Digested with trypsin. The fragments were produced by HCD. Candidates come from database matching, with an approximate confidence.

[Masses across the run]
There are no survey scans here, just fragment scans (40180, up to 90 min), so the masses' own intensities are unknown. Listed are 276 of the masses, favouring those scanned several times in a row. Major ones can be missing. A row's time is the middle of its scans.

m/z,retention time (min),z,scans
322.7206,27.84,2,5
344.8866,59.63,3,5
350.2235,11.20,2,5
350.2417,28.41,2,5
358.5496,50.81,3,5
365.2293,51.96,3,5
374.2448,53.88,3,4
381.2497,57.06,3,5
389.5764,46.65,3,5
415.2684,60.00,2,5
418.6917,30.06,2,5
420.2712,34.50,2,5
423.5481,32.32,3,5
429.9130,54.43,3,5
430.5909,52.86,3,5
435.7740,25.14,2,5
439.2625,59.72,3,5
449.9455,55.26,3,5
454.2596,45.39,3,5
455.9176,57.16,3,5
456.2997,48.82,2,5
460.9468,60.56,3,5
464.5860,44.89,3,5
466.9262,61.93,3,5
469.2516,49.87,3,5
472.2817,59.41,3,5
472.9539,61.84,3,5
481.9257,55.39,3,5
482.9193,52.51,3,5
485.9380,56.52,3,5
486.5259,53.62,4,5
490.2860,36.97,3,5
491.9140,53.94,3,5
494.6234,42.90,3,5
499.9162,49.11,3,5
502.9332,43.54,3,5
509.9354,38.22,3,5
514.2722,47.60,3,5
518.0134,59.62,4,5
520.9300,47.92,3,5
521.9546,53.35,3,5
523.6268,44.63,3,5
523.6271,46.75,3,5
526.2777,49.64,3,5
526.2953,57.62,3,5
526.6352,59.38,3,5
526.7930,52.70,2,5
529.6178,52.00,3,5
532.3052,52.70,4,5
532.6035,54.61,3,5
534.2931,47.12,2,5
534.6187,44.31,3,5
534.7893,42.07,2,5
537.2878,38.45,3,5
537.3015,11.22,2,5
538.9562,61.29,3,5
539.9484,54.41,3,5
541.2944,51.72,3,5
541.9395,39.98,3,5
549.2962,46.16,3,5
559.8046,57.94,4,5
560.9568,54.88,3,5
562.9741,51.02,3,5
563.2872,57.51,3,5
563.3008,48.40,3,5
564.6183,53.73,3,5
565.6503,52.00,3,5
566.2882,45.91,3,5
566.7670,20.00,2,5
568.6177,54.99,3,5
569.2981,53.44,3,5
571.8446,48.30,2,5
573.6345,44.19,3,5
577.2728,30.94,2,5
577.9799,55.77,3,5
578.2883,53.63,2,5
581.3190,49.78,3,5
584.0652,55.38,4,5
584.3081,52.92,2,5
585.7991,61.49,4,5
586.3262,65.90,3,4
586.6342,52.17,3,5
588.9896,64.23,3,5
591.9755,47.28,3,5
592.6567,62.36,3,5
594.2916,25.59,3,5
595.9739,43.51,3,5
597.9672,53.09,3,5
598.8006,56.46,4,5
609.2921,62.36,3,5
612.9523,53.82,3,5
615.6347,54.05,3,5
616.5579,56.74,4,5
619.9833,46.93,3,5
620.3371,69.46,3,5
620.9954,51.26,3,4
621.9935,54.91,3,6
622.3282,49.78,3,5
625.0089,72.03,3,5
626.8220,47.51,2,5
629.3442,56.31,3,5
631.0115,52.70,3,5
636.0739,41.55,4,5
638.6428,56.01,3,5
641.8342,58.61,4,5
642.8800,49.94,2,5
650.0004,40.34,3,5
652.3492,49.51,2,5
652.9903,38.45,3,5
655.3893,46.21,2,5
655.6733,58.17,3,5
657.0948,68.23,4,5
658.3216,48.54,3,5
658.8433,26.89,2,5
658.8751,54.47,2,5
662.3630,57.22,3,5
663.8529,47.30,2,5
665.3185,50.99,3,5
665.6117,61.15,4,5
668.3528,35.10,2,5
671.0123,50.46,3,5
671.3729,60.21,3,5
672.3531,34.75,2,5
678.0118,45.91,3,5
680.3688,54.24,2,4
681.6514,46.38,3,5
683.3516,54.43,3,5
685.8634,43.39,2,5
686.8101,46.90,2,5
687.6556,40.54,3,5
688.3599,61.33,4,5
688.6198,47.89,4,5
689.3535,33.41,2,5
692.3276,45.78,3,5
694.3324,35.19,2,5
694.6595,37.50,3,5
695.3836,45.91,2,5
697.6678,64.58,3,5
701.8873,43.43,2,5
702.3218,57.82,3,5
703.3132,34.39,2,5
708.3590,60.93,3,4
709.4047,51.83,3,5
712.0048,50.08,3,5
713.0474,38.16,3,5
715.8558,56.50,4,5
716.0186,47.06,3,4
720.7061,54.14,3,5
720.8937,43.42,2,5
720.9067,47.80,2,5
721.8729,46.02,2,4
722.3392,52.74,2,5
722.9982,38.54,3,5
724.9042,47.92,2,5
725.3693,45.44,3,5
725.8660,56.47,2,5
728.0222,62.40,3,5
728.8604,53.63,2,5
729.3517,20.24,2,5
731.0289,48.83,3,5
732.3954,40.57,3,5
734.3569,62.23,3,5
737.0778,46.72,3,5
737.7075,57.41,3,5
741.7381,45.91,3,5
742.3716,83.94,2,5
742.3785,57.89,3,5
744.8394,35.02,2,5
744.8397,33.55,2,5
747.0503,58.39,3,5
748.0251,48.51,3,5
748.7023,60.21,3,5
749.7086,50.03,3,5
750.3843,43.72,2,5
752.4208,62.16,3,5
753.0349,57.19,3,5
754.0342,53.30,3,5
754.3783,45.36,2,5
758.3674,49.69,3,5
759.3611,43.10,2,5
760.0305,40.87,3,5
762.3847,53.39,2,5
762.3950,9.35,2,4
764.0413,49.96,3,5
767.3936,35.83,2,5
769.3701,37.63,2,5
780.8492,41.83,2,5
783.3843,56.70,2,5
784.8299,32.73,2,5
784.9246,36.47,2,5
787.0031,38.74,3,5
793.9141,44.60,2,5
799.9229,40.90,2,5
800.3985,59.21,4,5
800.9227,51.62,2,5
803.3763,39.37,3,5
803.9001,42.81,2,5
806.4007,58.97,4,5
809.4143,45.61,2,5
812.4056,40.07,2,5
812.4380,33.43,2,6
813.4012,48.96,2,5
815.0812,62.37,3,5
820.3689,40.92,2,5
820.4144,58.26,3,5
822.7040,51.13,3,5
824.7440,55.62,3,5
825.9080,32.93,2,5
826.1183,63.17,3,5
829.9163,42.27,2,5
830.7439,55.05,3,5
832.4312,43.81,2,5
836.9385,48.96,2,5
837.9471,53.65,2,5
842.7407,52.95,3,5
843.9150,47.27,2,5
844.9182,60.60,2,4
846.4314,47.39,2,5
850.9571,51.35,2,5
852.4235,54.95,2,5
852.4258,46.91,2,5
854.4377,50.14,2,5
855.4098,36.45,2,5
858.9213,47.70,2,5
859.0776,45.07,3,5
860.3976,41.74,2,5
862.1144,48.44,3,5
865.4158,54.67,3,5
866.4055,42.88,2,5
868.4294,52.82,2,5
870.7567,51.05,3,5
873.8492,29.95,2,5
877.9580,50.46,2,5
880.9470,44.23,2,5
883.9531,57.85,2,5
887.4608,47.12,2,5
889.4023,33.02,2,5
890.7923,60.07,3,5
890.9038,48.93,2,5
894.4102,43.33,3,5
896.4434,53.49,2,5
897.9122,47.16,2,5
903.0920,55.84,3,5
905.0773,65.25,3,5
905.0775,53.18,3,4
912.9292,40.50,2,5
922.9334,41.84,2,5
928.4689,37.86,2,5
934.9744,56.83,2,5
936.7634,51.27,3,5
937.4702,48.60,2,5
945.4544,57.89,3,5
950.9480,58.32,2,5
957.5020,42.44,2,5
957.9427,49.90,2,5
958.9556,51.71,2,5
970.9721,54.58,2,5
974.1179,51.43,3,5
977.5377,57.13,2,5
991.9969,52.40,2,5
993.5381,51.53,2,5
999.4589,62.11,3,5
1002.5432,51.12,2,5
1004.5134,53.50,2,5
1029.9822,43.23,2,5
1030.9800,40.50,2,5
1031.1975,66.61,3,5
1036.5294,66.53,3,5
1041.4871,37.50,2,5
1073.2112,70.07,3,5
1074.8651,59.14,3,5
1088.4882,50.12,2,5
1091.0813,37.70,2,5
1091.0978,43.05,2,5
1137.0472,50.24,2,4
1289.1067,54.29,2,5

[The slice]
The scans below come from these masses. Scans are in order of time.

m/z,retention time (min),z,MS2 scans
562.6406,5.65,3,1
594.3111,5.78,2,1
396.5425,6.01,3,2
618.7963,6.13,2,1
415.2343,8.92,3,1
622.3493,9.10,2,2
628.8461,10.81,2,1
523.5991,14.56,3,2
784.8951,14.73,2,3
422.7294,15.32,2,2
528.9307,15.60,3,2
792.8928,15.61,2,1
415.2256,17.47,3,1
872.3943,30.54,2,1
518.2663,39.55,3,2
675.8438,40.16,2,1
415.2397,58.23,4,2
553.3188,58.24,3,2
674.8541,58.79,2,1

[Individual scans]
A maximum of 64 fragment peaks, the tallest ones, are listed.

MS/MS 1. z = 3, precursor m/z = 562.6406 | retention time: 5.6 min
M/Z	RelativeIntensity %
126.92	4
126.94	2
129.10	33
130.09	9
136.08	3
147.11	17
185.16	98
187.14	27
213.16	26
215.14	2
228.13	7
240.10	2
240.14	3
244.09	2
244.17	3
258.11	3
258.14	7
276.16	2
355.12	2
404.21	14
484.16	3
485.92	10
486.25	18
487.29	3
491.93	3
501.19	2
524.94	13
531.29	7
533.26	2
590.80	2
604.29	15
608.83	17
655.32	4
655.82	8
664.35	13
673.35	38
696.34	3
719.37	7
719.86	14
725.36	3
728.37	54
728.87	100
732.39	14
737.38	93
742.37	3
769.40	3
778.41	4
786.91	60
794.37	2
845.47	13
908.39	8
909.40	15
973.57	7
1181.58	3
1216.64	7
Candidate: IVQENEKLKAEGAEK
Assignment confidence: 99%
Peak identities:
- y13-NH3²⁺, 728.87
- a2, 185.16
- y13²⁺, 737.38
- y14²⁺, 786.91
- y13-H2O²⁺, 728.37
- y12²⁺, 673.35
- y1-H2O, 129.10
- b2, 213.16
- y11²⁺, 608.83
- y1, 147.11
- y6, 604.29
- y7, 732.39
- y4, 404.21
- y8, 845.47
- y12-H2O²⁺, 664.35
- y14³⁺, 524.94
- y1-NH3, 130.09
- y9, 973.57
- y2-H2O, 258.14
- y11, 1216.64
- VQ internal, 228.13
- y14-NH3²⁺, 778.41
- QE internal, 258.11
- y13³⁺, 491.93
- y9²⁺, 487.29
- y2, 276.16
- y5, 533.26
- EN internal, 244.09
- QE-H2O internal, 240.10

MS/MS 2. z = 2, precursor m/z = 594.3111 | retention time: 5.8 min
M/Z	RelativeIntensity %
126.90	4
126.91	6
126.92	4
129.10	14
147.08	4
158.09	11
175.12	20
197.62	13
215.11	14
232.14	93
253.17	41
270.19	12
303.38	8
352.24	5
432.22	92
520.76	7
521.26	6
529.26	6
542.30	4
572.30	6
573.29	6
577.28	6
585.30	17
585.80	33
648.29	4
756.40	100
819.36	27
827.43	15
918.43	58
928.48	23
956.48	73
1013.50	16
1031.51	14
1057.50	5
Candidate: IRVGNTDAEGR
Assignment confidence: 99%
Peak identities:
- b7, 756.40
- y2, 232.14
- y4, 432.22
- b9, 956.48
- y9, 918.43
- b2-NH3, 253.17
- p-NH3²⁺, 585.80
- y8, 819.36
- a9, 928.48
- y1, 175.12
- p-H2O²⁺, 585.30
- b10, 1013.50
- b8, 827.43
- y2-NH3, 215.11
- b2, 270.19
- y1-NH3, 158.09
- y10-NH3²⁺, 529.26
- y10-NH3, 1057.50
- b3-NH3, 352.24
- y6, 648.29

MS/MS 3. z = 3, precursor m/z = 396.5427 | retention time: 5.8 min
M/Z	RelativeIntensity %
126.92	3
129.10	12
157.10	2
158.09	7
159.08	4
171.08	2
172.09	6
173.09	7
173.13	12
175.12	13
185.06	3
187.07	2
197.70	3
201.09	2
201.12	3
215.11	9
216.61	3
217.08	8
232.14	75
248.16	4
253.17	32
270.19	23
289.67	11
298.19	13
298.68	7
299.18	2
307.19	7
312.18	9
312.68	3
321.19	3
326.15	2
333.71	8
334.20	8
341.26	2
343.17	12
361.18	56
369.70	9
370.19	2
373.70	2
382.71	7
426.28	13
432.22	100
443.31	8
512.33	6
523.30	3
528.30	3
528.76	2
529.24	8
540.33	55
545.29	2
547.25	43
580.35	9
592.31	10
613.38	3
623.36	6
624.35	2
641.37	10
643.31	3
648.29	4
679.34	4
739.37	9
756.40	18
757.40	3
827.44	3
The same neutral mass as scan 2, in a different charge state and at about the same time. Recurring here: scan 2's b2, b7, b8, y1, y2, y4 and y6.
Candidate: IRVGNTDAEGR
Assignment confidence: 99%
Peak identities:
- y4, 432.22
- y2, 232.14
- y3, 361.18
- b5, 540.33
- y5, 547.25
- b2-NH3, 253.17
- b2, 270.19
- b7, 756.40
- b4, 426.28
- y1, 175.12
- VG-CO internal, 129.10
- y3-H2O, 343.17
- b6, 641.37
- b7-NH3, 739.37
- b7-H2O²⁺, 369.70
- y2-NH3, 215.11
- b6-H2O²⁺, 312.18
- y5-H2O, 529.24
- TD internal, 217.08
- y1-NH3, 158.09
- AE-CO internal, 173.09
- b6-H2O, 623.36
- a5, 512.33
- y3-H2O²⁺, 172.09
- y6, 648.29
- DA-CO internal, 159.08
- b6-NH3²⁺, 312.68
- b6²⁺, 321.19
- a6, 613.38
- y4²⁺, 216.61
- b5-NH3, 523.30
- b8, 827.44
- a3, 341.26
- y10-H2O²⁺, 528.76
- VG internal, 157.10
- b6-NH3, 624.35
- DA internal, 187.07
- b7-NH3²⁺, 370.19
- AE internal, 201.09

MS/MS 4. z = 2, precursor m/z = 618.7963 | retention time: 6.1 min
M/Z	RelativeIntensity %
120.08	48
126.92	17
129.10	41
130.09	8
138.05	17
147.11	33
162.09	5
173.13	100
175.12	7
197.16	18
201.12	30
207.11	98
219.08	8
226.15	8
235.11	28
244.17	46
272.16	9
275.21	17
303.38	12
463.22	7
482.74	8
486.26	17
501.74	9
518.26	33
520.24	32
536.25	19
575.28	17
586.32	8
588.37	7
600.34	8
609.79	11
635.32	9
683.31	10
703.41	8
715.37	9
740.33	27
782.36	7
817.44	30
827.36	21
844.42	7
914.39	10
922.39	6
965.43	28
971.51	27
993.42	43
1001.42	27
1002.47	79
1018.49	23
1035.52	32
Candidate: SFGTEDREAPK
Assignment confidence: 99%
Peak identities:
- a2, 207.11
- y9, 1002.47
- F immonium, 120.08
- y2, 244.17
- b9, 993.42
- y1-H2O, 129.10
- y1, 147.11
- a9, 965.43
- b2, 235.11
- y10²⁺, 575.28
- p-H2O²⁺, 609.79
- y6, 715.37
- y9²⁺, 501.74
- y1-NH3, 130.09
- y5, 600.34
- y2-H2O, 226.15
- y7, 844.42
- b8, 922.39

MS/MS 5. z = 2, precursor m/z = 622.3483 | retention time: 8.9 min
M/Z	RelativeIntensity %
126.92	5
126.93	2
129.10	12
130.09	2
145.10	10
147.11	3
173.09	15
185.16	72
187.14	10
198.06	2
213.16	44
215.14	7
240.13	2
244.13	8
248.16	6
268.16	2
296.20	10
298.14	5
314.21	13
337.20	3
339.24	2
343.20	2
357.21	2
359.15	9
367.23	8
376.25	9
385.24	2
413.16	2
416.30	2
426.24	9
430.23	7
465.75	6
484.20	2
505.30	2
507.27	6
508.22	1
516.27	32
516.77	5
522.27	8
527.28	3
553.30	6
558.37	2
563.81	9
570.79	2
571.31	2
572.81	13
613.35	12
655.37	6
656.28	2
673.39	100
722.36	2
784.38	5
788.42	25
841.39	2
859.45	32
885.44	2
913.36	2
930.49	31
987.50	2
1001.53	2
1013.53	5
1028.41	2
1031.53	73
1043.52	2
Candidate: VLTAADPAEKTK
Assignment confidence: 99%
Peak identities:
- y6, 673.39
- y10, 1031.53
- a2, 185.16
- b2, 213.16
- y10²⁺, 516.27
- y8, 859.45
- y9, 930.49
- y7, 788.42
- TA internal, 173.09
- y11²⁺, 572.81
- b3, 314.21
- y1-H2O, 129.10
- TA-CO internal, 145.10
- b3-H2O, 296.20
- LT-CO internal, 187.14
- y11-H2O²⁺, 563.81
- PAEK internal, 426.24
- y3, 376.25
- b4-H2O, 367.23
- TAA internal, 244.13
- y8²⁺, 430.23
- LT internal, 215.14
- y6-H2O, 655.37
- y10-H2O²⁺, 507.27
- y9²⁺, 465.75
- y2, 248.16
- b6-H2O, 553.30
- y10-H2O, 1013.53
- PAE internal, 298.14
- y1, 147.11
- PAEKT internal, 527.28
- y6²⁺, 337.20
- b6, 571.31
- b4, 385.24
- y1-NH3, 130.09
- LTAA internal, 357.21
- DPAE internal, 413.16
- y4, 505.30

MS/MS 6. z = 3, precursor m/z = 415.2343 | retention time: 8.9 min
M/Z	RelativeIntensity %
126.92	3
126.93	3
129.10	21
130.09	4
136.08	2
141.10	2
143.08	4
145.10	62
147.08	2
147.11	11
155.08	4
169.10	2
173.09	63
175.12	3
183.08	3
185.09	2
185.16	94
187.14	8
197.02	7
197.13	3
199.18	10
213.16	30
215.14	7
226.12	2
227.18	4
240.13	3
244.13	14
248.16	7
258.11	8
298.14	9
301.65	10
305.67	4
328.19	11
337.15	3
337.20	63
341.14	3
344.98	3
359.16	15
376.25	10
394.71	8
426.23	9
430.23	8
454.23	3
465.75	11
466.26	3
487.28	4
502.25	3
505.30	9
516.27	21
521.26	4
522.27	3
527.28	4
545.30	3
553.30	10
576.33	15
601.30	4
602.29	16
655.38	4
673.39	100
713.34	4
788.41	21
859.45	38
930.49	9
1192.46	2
The same neutral mass as scan 5, in a different charge state and at about the same time. The peaks in common include that scan's y6, y6²⁺, y7, y8, y8²⁺, y9, y9²⁺ and y10²⁺.
Candidate: VLTAADPAEKTK
Assignment confidence: 99%
Peak identities:
- y6, 673.39
- a2, 185.16
- y6²⁺, 337.20
- TA internal, 173.09
- TA-CO internal, 145.10
- y8, 859.45
- b2, 213.16
- y10²⁺, 516.27
- y7, 788.41
- y1-H2O, 129.10
- y5, 576.33
- TAAD internal, 359.16
- TAA internal, 244.13
- y9²⁺, 465.75
- y6-H2O²⁺, 328.19
- y1, 147.11
- y3, 376.25
- b6-H2O, 553.30
- PAEK internal, 426.23
- y4, 505.30
- y9, 930.49
- PAE internal, 298.14
- y7²⁺, 394.71
- y8²⁺, 430.23
- AAD internal, 258.11
- LT-CO internal, 187.14
- y2, 248.16
- LT internal, 215.14
- y6-H2O, 655.38
- y1-NH3, 130.09
- y4-H2O, 487.28
- AA internal, 143.08
- PAEKT internal, 527.28
- TA-H2O internal, 155.08
- LT-H2O internal, 197.13
- PA internal, 169.10
- TAA-H2O internal, 226.12
- PA-CO internal, 141.10

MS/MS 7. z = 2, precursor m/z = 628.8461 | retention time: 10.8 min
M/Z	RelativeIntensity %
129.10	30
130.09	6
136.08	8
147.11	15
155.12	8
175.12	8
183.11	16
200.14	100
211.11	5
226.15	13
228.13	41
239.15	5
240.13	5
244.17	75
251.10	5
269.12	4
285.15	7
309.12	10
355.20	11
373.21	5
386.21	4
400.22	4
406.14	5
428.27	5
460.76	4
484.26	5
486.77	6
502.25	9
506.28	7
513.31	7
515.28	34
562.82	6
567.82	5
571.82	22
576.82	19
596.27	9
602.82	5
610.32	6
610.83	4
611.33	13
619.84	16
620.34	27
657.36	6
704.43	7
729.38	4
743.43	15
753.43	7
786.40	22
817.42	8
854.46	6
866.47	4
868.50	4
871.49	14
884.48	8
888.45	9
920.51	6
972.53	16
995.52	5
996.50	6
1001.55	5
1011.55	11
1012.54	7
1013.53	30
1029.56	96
Candidate: no reliable match

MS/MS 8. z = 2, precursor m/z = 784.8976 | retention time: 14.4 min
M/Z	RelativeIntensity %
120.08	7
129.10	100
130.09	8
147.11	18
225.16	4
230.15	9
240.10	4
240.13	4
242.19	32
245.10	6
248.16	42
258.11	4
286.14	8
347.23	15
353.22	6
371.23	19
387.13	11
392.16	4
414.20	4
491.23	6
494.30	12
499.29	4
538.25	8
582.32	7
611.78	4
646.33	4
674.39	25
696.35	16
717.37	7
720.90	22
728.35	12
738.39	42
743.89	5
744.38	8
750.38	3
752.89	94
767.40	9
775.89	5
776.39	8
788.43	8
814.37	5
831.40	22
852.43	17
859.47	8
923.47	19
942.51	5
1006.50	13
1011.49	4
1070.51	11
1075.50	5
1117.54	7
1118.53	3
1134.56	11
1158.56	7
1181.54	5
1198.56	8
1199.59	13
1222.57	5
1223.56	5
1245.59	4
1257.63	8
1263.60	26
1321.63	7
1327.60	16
Candidate: LKEQM[Oxidation]ANPM[Oxidation]FVTK
Assignment confidence: 99%
Peak identities:
- y1-H2O, 129.10
- p-CH4SO²⁺, 752.89
- y6, 738.39
- y2, 248.16
- b2, 242.19
- y11-CH4SO, 1263.60
- y6-CH4SO, 674.39
- b7, 831.40
- b3, 371.23
- y8, 923.47
- y1, 147.11
- y7, 852.43
- y11, 1327.60
- y12-CH4SO²⁺, 696.35
- y3, 347.23
- y9-CH4SO, 1006.50
- y12²⁺, 728.35
- y4, 494.30
- y10-CH4SO, 1134.56
- b7-CH4SO, 767.40
- y2-H2O, 230.15
- b11-CH4SO, 1257.63
- y10, 1198.56
- p-NH3²⁺, 776.39
- y8-CH4SO, 859.47
- y7-CH4SO, 788.43
- y1-NH3, 130.09
- b9²⁺, 538.25
- b5-CH4SO, 582.32
- F immonium, 120.08
- b10-CH4SO, 1158.56
- b6, 717.37
- b11, 1321.63
- PM[Oxidation]FV internal, 491.23
- PM[Oxidation] internal, 245.10
- b3-H2O, 353.22
- p-H2O²⁺, 775.89
- y10-NH3, 1181.54
- b7-NH3, 814.37
- b10, 1222.57
- b9, 1075.50
- b10²⁺, 611.78
- b9-CH4SO, 1011.49
- b4, 499.29
- b2-NH3, 225.16
- EQ internal, 258.11
- PM[Oxidation]F internal, 392.16
- EQ-H2O internal, 240.10

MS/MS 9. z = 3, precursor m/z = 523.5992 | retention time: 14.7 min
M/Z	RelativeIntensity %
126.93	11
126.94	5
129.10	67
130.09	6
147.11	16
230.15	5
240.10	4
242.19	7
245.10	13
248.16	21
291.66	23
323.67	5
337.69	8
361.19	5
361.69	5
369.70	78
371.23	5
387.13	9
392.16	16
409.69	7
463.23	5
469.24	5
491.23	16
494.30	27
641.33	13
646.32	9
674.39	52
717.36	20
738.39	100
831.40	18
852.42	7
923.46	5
The same neutral mass as scan 8, at another charge and at about the same time. Shared peaks include scan 8's b6, b7, y1, y2, y4, y6, y7 and y8.
Candidate: LKEQM[Oxidation]ANPM[Oxidation]FVTK
Assignment confidence: 99%
Peak identities:
- y6, 738.39
- y6²⁺, 369.70
- y1-H2O, 129.10
- y6-CH4SO, 674.39
- y4, 494.30
- y2, 248.16
- b6, 717.36
- b7, 831.40
- y1, 147.11
- PM[Oxidation]FV internal, 491.23
- PM[Oxidation]F internal, 392.16
- PM[Oxidation] internal, 245.10
- y5, 641.33
- b5, 646.32
- b2, 242.19
- y7, 852.42
- y1-NH3, 130.09
- y2-H2O, 230.15
- y8, 923.46
- b3, 371.23
- b5²⁺, 323.67

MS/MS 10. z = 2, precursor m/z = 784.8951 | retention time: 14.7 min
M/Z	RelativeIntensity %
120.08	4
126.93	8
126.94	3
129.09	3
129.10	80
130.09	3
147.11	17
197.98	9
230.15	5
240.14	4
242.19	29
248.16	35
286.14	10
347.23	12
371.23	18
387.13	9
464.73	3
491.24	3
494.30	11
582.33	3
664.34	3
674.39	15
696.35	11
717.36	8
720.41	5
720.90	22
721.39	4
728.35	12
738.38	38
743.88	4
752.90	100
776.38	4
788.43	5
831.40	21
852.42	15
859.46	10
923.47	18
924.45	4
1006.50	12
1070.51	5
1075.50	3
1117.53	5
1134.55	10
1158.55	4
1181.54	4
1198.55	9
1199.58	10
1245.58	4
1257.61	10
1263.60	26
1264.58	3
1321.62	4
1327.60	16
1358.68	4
Same neutral mass as scan 9, at another charge and at about the same time. Recurring here: scan 9's b6, b7, y1, y2, y4, y6, y7 and y8.
Candidate: LKEQM[Oxidation]ANPM[Oxidation]FVTK
Assignment confidence: 99%
Peak identities:
- p-CH4SO²⁺, 752.90
- y1-H2O, 129.10
- y6, 738.38
- y2, 248.16
- b2, 242.19
- y11-CH4SO, 1263.60
- b7, 831.40
- y8, 923.47
- b3, 371.23
- y1, 147.11
- y11, 1327.60
- y6-CH4SO, 674.39
- y7, 852.42
- y3, 347.23
- y9-CH4SO, 1006.50
- y12²⁺, 728.35
- y4, 494.30
- y12-CH4SO²⁺, 696.35
- y8-CH4SO, 859.46
- y10, 1198.55
- b6, 717.36
- y9, 1070.51
- y2-H2O, 230.15
- y7-CH4SO, 788.43
- b11, 1321.62
- F immonium, 120.08
- y10-NH3, 1181.54
- b12-CH4SO, 1358.68
- b10-CH4SO, 1158.55
- p-NH3²⁺, 776.38
- b8²⁺, 464.73
- y1-NH3, 130.09
- b5-CH4SO, 582.33
- b9, 1075.50

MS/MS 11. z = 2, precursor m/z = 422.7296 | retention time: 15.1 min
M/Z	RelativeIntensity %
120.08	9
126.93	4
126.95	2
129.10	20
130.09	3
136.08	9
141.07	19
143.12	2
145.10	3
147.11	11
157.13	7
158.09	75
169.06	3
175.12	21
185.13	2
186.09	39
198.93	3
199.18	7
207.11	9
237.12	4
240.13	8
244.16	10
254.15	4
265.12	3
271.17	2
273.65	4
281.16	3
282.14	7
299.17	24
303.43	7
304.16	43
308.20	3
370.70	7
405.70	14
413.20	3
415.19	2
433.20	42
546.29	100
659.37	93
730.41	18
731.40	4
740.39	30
Candidate: NALLEER
Assignment confidence: 99%
Peak identities:
- y4, 546.29
- y5, 659.37
- a2, 158.09
- y2, 304.16
- y3, 433.20
- b2, 186.09
- b3, 299.17
- y1, 175.12
- y6, 730.41
- AL-CO internal, 157.13
- b3-NH3, 282.14
- y4²⁺, 273.65
- b2-NH3, 169.06
- b3-H2O, 281.16
- y3-H2O, 415.19
- AL internal, 185.13
- a3, 271.17

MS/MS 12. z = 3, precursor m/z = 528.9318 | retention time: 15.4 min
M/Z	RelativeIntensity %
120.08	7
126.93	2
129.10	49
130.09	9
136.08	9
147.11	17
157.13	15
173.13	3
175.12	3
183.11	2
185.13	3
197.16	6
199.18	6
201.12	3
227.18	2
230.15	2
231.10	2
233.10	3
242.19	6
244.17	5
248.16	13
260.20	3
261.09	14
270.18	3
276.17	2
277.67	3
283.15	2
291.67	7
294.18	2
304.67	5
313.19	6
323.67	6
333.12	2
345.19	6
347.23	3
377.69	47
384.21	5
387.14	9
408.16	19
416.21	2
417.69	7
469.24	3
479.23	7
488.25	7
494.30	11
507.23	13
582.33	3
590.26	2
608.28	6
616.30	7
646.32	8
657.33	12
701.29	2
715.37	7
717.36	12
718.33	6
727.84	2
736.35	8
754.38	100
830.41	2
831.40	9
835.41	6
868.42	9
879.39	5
Compared with scan 8, the neutral mass is about 15.99 Da heavier. Shared peaks include that scan's b2, b6, b7, y1, y2, y3 and y4. Moved by the same mass, divided by the ion's charge: scan 8's y6 to 754.38, y7 to 868.42, y12²⁺ to 736.35.
Candidate: LKEQM[Oxidation]ANPM[Dioxidation]FVTK
Assignment confidence: 90%
Peak identities:
- y6, 754.38
- y1-H2O, 129.10
- y6²⁺, 377.69
- PM[Dioxidation]F internal, 408.16
- y1, 147.11
- PM[Dioxidation] internal, 261.09
- PM[Dioxidation]FV internal, 507.23
- y2, 248.16
- y5, 657.33
- b6, 717.36
- y4, 494.30
- y1-NH3, 130.09
- y7, 868.42
- b7, 831.40
- b5, 646.32
- y12²⁺, 736.35
- F immonium, 120.08
- PM[Dioxidation]FVT internal, 608.28
- b2, 242.19
- b5²⁺, 323.67
- b5-CH4SO, 582.33
- VT-CO internal, 173.13
- PM[Dioxidation]-CO internal, 233.10
- VT internal, 201.12
- y3, 347.23
- b7²⁺, 416.21
- y12-NH3²⁺, 727.84
- VT-H2O internal, 183.11
- M[Oxidation]AN internal, 333.12
- y2-H2O, 230.15

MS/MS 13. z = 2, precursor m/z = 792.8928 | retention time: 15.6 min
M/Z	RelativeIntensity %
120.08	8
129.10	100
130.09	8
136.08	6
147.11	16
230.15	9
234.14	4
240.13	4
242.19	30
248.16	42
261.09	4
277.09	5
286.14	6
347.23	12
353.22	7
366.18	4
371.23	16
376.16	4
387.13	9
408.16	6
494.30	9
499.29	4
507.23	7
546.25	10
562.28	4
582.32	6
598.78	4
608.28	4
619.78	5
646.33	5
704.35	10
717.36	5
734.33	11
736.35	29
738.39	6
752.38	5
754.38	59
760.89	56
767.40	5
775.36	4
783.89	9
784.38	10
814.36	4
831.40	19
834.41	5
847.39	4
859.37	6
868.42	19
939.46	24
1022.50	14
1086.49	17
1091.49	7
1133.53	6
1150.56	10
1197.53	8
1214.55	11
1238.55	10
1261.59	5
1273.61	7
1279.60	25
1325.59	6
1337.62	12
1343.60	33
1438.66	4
The same neutral mass as scan 12, in a different charge state and at about the same time. Recurring here: scan 12's b7, y1, y2, y3, y4, y6, y7 and y12²⁺.
Candidate: LKEQM[Oxidation]ANPM[Dioxidation]FVTK
Assignment confidence: 85%
Peak identities:
- y1-H2O, 129.10
- y6, 754.38
- p-CH4SO²⁺, 760.89
- y2, 248.16
- y11, 1343.60
- b2, 242.19
- y12²⁺, 736.35
- y11-CH4SO, 1279.60
- y8, 939.46
- y7, 868.42
- b7, 831.40
- y9, 1086.49
- y1, 147.11
- b3, 371.23
- y9-CH4SO, 1022.50
- y3, 347.23
- b11, 1337.62
- y10, 1214.55
- p-NH3²⁺, 784.38
- b9²⁺, 546.25
- y10-CH4SO, 1150.56
- y12-CH4SO²⁺, 704.35
- b10, 1238.55
- y4, 494.30
- p-H2O²⁺, 783.89
- y2-H2O, 230.15
- y10-NH3, 1197.53
- y1-NH3, 130.09
- F immonium, 120.08
- PM[Dioxidation]FV internal, 507.23
- b9, 1091.49
- b3-H2O, 353.22
- b5-CH4SO, 582.32
- PM[Dioxidation]F internal, 408.16
- y11-H2O, 1325.59
- b10²⁺, 619.78
- b5, 646.33
- b6, 717.36
- b7-CH4SO, 767.40
- b12, 1438.66
- b4, 499.29
- PM[Dioxidation] internal, 261.09
- y10-H2O²⁺, 598.78
- PM[Dioxidation]FVT internal, 608.28

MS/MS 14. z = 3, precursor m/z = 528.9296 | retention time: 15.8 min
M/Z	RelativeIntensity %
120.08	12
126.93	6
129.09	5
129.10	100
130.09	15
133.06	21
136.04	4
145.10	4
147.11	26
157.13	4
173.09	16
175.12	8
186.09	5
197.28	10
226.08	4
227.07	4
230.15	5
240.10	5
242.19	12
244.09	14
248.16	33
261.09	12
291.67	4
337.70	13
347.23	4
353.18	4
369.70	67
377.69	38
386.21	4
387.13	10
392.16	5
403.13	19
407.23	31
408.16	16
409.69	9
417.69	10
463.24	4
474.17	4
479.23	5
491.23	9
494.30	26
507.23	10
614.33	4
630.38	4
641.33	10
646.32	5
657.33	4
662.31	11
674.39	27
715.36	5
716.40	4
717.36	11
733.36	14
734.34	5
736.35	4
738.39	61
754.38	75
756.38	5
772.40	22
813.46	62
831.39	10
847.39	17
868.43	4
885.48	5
Same neutral mass as scan 13, at another charge and at about the same time. Recurring here: that scan's b7, y1, y2, y3, y4, y6, y7 and y12²⁺.
Candidate: LKEQM[Oxidation]ANPM[Dioxidation]FVTK
Assignment confidence: 90%
Peak identities:
- y1-H2O, 129.10
- y6, 754.38
- y6²⁺, 377.69
- y2, 248.16
- y4, 494.30
- y1, 147.11
- y1-NH3, 130.09
- F immonium, 120.08
- b2, 242.19
- b6, 717.36
- PM[Dioxidation]FV internal, 507.23
- b7, 831.39
- b5, 646.32
- y2-H2O, 230.15
- y3, 347.23
- y7, 868.43
- y5, 657.33
- y12²⁺, 736.35

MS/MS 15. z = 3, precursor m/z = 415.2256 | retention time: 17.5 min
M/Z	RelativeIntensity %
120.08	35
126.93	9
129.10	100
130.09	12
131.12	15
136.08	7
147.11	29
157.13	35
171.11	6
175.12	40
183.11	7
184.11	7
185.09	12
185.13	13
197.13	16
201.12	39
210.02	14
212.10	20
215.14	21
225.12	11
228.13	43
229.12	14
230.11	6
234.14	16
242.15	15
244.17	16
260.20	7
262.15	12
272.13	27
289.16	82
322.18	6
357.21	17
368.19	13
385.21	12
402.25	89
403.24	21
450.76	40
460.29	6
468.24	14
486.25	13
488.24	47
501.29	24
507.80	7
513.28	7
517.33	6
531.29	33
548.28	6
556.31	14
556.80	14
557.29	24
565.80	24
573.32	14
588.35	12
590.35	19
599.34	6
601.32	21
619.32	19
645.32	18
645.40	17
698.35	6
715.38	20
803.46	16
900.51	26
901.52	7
Candidate: IKDLENELNR
Assignment confidence: 98%
Peak identities:
- y3, 402.25
- y2, 289.16
- y1, 175.12
- y4, 531.29
- y2-NH3, 272.13
- y9²⁺, 565.80
- y9-NH3²⁺, 557.29
- y5, 645.32
- b3, 357.21
- KDLE internal, 486.25
- y3-NH3, 385.21
- y4-H2O, 513.28
- b5, 599.34

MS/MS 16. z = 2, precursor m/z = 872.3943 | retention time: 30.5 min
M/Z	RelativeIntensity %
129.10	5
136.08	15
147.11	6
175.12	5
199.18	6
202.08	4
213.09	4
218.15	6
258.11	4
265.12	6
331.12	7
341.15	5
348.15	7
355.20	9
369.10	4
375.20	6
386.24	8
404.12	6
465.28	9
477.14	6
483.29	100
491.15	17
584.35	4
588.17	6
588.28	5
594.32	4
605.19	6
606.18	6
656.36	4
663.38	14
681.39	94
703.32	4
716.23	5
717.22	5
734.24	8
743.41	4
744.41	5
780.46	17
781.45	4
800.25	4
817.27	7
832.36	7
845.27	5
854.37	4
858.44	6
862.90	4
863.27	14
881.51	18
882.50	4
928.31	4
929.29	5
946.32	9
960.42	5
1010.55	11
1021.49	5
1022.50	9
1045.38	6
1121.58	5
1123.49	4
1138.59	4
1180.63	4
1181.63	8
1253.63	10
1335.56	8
Candidate: [Acetyl]-SSNC[Carbamidomethyl]DQETVPTPPAAK
Assignment confidence: 99%
Peak identities:
- y5, 483.29
- y7, 681.39
- y9, 881.51
- b4, 491.15
- y8, 780.46
- y7-H2O, 663.38
- y10, 1010.55
- y12, 1253.63
- b8-H2O, 946.32
- b6, 734.24
- y4, 386.24
- b3, 331.12
- y1, 147.11
- C[Carbamidomethyl]DQ internal, 404.12
- b5, 606.18
- SNC[Carbamidomethyl]D internal, 477.14
- b5-H2O, 588.17
- y2, 218.15
- b9-H2O, 1045.38
- y1-H2O, 129.10
- b7-H2O, 845.27
- b6-H2O, 716.23
- y11-NH3, 1121.58
- b6-NH3, 717.22
- SN internal, 202.08
- QE internal, 258.11

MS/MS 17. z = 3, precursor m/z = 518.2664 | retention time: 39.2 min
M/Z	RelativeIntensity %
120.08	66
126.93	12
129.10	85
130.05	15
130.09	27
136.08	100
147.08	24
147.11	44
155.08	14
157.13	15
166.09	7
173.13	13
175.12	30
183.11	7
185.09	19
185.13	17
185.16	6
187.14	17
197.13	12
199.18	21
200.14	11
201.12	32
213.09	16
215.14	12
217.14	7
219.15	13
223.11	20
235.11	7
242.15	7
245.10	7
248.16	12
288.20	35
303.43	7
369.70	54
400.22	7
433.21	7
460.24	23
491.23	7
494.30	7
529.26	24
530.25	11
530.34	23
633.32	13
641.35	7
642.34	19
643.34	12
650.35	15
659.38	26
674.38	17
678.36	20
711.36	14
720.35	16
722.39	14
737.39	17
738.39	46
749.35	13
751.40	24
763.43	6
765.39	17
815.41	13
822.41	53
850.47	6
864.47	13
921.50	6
Against scan 10, the neutral mass is about 16.00 Da lighter. The peaks in common include that scan's y1, y2, y4 and y6. Moved by the same mass, divided by the ion's charge: scan 10's b7 to 815.41, y12²⁺ to 720.35.
Candidate: LKEQMANPM[Oxidation]FVTK
Assignment confidence: 90%
Peak identities:
- y1-H2O, 129.10
- F immonium, 120.08
- y6²⁺, 369.70
- y6, 738.39
- y1, 147.11
- y1-NH3, 130.09
- y6-CH4SO, 674.38
- y12²⁺, 720.35
- b7, 815.41
- y2, 248.16
- b9²⁺, 530.25
- y4, 494.30
- PM[Oxidation]FV internal, 491.23

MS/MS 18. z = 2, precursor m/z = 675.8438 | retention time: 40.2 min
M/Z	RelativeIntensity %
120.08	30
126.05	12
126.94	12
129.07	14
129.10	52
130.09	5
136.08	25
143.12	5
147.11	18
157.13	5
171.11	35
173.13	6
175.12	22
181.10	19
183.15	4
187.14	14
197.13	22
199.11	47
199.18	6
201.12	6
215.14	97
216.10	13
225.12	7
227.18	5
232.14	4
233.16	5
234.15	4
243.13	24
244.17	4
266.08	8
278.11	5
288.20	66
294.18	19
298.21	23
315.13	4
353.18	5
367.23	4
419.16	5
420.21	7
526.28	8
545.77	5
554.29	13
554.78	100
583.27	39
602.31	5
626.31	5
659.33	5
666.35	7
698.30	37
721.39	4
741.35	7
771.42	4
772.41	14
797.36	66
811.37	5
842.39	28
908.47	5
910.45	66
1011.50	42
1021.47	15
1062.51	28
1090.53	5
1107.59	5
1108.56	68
Candidate: EIPTIVDYGTDK
Assignment confidence: 99%
Peak identities:
- y10²⁺, 554.78
- a2, 215.14
- y10, 1108.56
- y8, 910.45
- y7, 797.36
- y1-H2O, 129.10
- PT internal, 199.11
- y9, 1011.50
- y5, 583.27
- y6, 698.30
- PT-CO internal, 171.11
- Y immonium, 136.08
- b2, 243.13
- PT-H2O internal, 181.10
- y1, 147.11
- PTIVD internal, 526.28
- y4, 420.21
- b2-H2O, 225.12
- y1-NH3, 130.09
- y10-H2O, 1090.53
- y10-H2O²⁺, 545.77
- y11-H2O²⁺, 602.31

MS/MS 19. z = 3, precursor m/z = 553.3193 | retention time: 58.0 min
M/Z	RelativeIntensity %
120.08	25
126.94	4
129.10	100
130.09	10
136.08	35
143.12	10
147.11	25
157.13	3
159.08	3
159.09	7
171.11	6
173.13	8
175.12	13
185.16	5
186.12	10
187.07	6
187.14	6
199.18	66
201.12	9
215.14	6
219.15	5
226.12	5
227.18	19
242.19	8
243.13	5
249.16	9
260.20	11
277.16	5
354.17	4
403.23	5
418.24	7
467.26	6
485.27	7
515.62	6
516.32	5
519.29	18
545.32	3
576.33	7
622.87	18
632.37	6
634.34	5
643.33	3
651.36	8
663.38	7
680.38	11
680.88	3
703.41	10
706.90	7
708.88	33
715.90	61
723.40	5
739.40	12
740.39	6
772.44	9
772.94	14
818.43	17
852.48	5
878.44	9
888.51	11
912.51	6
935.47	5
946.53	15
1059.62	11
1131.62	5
Candidate: LKDAVDKGDLETILK
Assignment confidence: 99%
Peak identities:
- y1-H2O, 129.10
- y13²⁺, 708.88
- y1, 147.11
- b10-H2O²⁺, 519.29
- y14²⁺, 772.94
- y2, 260.20
- y8, 888.51
- y1-NH3, 130.09
- y12²⁺, 651.36
- b2, 242.19
- y14³⁺, 515.62
- y3²⁺, 187.14
- y10, 1131.62
- b12²⁺, 643.33

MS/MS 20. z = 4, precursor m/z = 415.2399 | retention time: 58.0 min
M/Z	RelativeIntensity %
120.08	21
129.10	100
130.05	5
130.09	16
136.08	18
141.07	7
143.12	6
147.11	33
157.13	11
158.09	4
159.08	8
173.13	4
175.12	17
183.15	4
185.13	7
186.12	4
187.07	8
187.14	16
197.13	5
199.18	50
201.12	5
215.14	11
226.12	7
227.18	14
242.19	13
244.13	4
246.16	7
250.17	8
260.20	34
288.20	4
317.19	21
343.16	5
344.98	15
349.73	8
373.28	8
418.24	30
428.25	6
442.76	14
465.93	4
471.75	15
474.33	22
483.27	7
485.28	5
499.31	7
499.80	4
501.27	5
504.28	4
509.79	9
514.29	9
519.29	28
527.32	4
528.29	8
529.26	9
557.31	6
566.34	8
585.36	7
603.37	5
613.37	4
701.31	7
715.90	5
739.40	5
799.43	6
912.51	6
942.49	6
The same neutral mass as scan 19, at another charge and at about the same time. Recurring here: scan 19's b2, y1, y2 and y3²⁺.
Candidate: LKDAVDKGDLETILK
Assignment confidence: 99%
Peak identities:
- y1-H2O, 129.10
- y2, 260.20
- y1, 147.11
- b10-H2O²⁺, 519.29
- y4, 474.33
- y3²⁺, 187.14
- y1-NH3, 130.09
- b9²⁺, 471.75
- b2, 242.19
- b10²⁺, 528.29
- y3, 373.28
- y5-H2O, 585.36
- b4, 428.25
- b9, 942.49
- y10-H2O²⁺, 557.31
- y5, 603.37
- b5, 527.32
- y9-H2O²⁺, 499.80

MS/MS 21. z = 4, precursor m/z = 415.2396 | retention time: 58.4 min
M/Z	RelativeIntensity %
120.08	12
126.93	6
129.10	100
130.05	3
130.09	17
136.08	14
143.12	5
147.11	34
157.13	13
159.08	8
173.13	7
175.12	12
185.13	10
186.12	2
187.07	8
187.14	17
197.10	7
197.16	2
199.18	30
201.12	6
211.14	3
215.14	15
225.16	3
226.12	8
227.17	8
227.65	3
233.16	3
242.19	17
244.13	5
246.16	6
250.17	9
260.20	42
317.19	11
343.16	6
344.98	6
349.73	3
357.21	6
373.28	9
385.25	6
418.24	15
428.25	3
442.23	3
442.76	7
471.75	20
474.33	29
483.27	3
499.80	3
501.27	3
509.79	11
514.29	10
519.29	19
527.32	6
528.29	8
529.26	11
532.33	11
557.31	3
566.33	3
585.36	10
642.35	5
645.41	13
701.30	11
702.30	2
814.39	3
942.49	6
Same precursor as scan 20 and at about the same time. Recurring here: scan 20's b9, b9²⁺, b10²⁺, y1, y2, y3, y3²⁺ and y4.
Candidate: LKDAVDKGDLETILK
Assignment confidence: 99%
Peak identities:
- y1-H2O, 129.10
- y2, 260.20
- y1, 147.11
- y4, 474.33
- b9²⁺, 471.75
- b10-H2O²⁺, 519.29
- b2, 242.19
- y1-NH3, 130.09
- y3²⁺, 187.14
- y5-H2O, 585.36
- y3, 373.28
- b10²⁺, 528.29
- b5, 527.32
- b3, 357.21
- b9, 942.49
- b6, 642.35
- y6-H2O²⁺, 349.73
- y9-H2O²⁺, 499.80
- b4, 428.25
- y10-H2O²⁺, 557.31
- b2-NH3, 225.16

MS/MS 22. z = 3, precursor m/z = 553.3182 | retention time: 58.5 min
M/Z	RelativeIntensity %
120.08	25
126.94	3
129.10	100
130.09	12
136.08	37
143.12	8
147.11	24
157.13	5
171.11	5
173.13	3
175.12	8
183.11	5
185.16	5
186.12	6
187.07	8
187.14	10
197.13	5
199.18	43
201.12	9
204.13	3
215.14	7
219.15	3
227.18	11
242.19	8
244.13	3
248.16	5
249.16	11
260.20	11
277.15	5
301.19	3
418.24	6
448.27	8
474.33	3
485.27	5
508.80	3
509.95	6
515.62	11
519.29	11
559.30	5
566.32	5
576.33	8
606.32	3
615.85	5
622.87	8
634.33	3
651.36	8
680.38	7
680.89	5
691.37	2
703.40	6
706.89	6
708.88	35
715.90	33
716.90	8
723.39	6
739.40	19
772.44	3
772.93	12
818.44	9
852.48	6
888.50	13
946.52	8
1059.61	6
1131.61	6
The same neutral mass as scan 20, in a different charge state and at about the same time. Shared peaks include scan 20's b2, y1, y2, y3²⁺ and y4.
Candidate: LKDAVDKGDLETILK
Assignment confidence: 99%
Peak identities:
- y1-H2O, 129.10
- y13²⁺, 708.88
- y1, 147.11
- y8, 888.50
- y1-NH3, 130.09
- y14²⁺, 772.93
- b10-H2O²⁺, 519.29
- y14³⁺, 515.62
- y2, 260.20
- y3²⁺, 187.14
- b2, 242.19
- y12²⁺, 651.36
- y10, 1131.61
- y11²⁺, 615.85
- y10²⁺, 566.32
- y4, 474.33
- b12-H2O²⁺, 634.33
- y9²⁺, 508.80
- b13-NH3²⁺, 691.37

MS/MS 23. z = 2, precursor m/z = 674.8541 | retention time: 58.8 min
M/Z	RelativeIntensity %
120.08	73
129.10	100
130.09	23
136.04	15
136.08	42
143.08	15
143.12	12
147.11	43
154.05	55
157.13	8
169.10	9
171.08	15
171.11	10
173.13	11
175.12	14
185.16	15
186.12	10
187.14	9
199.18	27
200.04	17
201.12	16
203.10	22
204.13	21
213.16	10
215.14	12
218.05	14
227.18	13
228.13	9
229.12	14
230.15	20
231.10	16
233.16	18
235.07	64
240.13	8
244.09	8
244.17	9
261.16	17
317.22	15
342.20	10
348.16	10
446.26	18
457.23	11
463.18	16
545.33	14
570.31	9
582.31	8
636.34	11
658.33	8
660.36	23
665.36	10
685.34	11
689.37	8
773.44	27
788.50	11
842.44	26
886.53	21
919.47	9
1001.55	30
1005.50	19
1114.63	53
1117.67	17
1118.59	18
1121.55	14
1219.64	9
Candidate: SM[Oxidation]LDLIDVELGK
Assignment confidence: 99%
Peak identities:
- y1-H2O, 129.10
- b2, 235.07
- y10, 1114.63
- y1, 147.11
- y9, 1001.55
- y7, 773.44
- y1-NH3, 130.09
- y6, 660.36
- y2, 204.13
- y8, 886.53
- y4, 446.26
- b4, 463.18
- y3, 317.22
- b2-CH4SO, 171.08
- y5, 545.33
- DLID internal, 457.23
- LDL internal, 342.20
- b3, 348.16
- y2-H2O, 186.12

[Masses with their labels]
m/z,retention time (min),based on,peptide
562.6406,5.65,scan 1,IVQENEKLKAEGAEK
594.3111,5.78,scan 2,IRVGNTDAEGR
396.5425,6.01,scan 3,IRVGNTDAEGR
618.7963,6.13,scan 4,SFGTEDREAPK
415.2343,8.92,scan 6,VLTAADPAEKTK
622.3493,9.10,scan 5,VLTAADPAEKTK
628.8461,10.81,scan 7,unassigned
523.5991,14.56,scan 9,LKEQM[Oxidation]ANPM[Oxidation]FVTK
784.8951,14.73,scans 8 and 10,LKEQM[Oxidation]ANPM[Oxidation]FVTK
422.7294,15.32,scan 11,NALLEER
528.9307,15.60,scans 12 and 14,LKEQM[Oxidation]ANPM[Dioxidation]FVTK
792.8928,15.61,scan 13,LKEQM[Oxidation]ANPM[Dioxidation]FVTK
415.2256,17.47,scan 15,IKDLENELNR
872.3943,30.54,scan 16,[Acetyl]-SSNC[Carbamidomethyl]DQETVPTPPAAK
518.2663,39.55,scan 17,LKEQMANPM[Oxidation]FVTK
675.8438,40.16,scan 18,EIPTIVDYGTDK
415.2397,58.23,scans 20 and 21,LKDAVDKGDLETILK
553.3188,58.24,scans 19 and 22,LKDAVDKGDLETILK
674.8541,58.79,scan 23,SM[Oxidation]LDLIDVELGK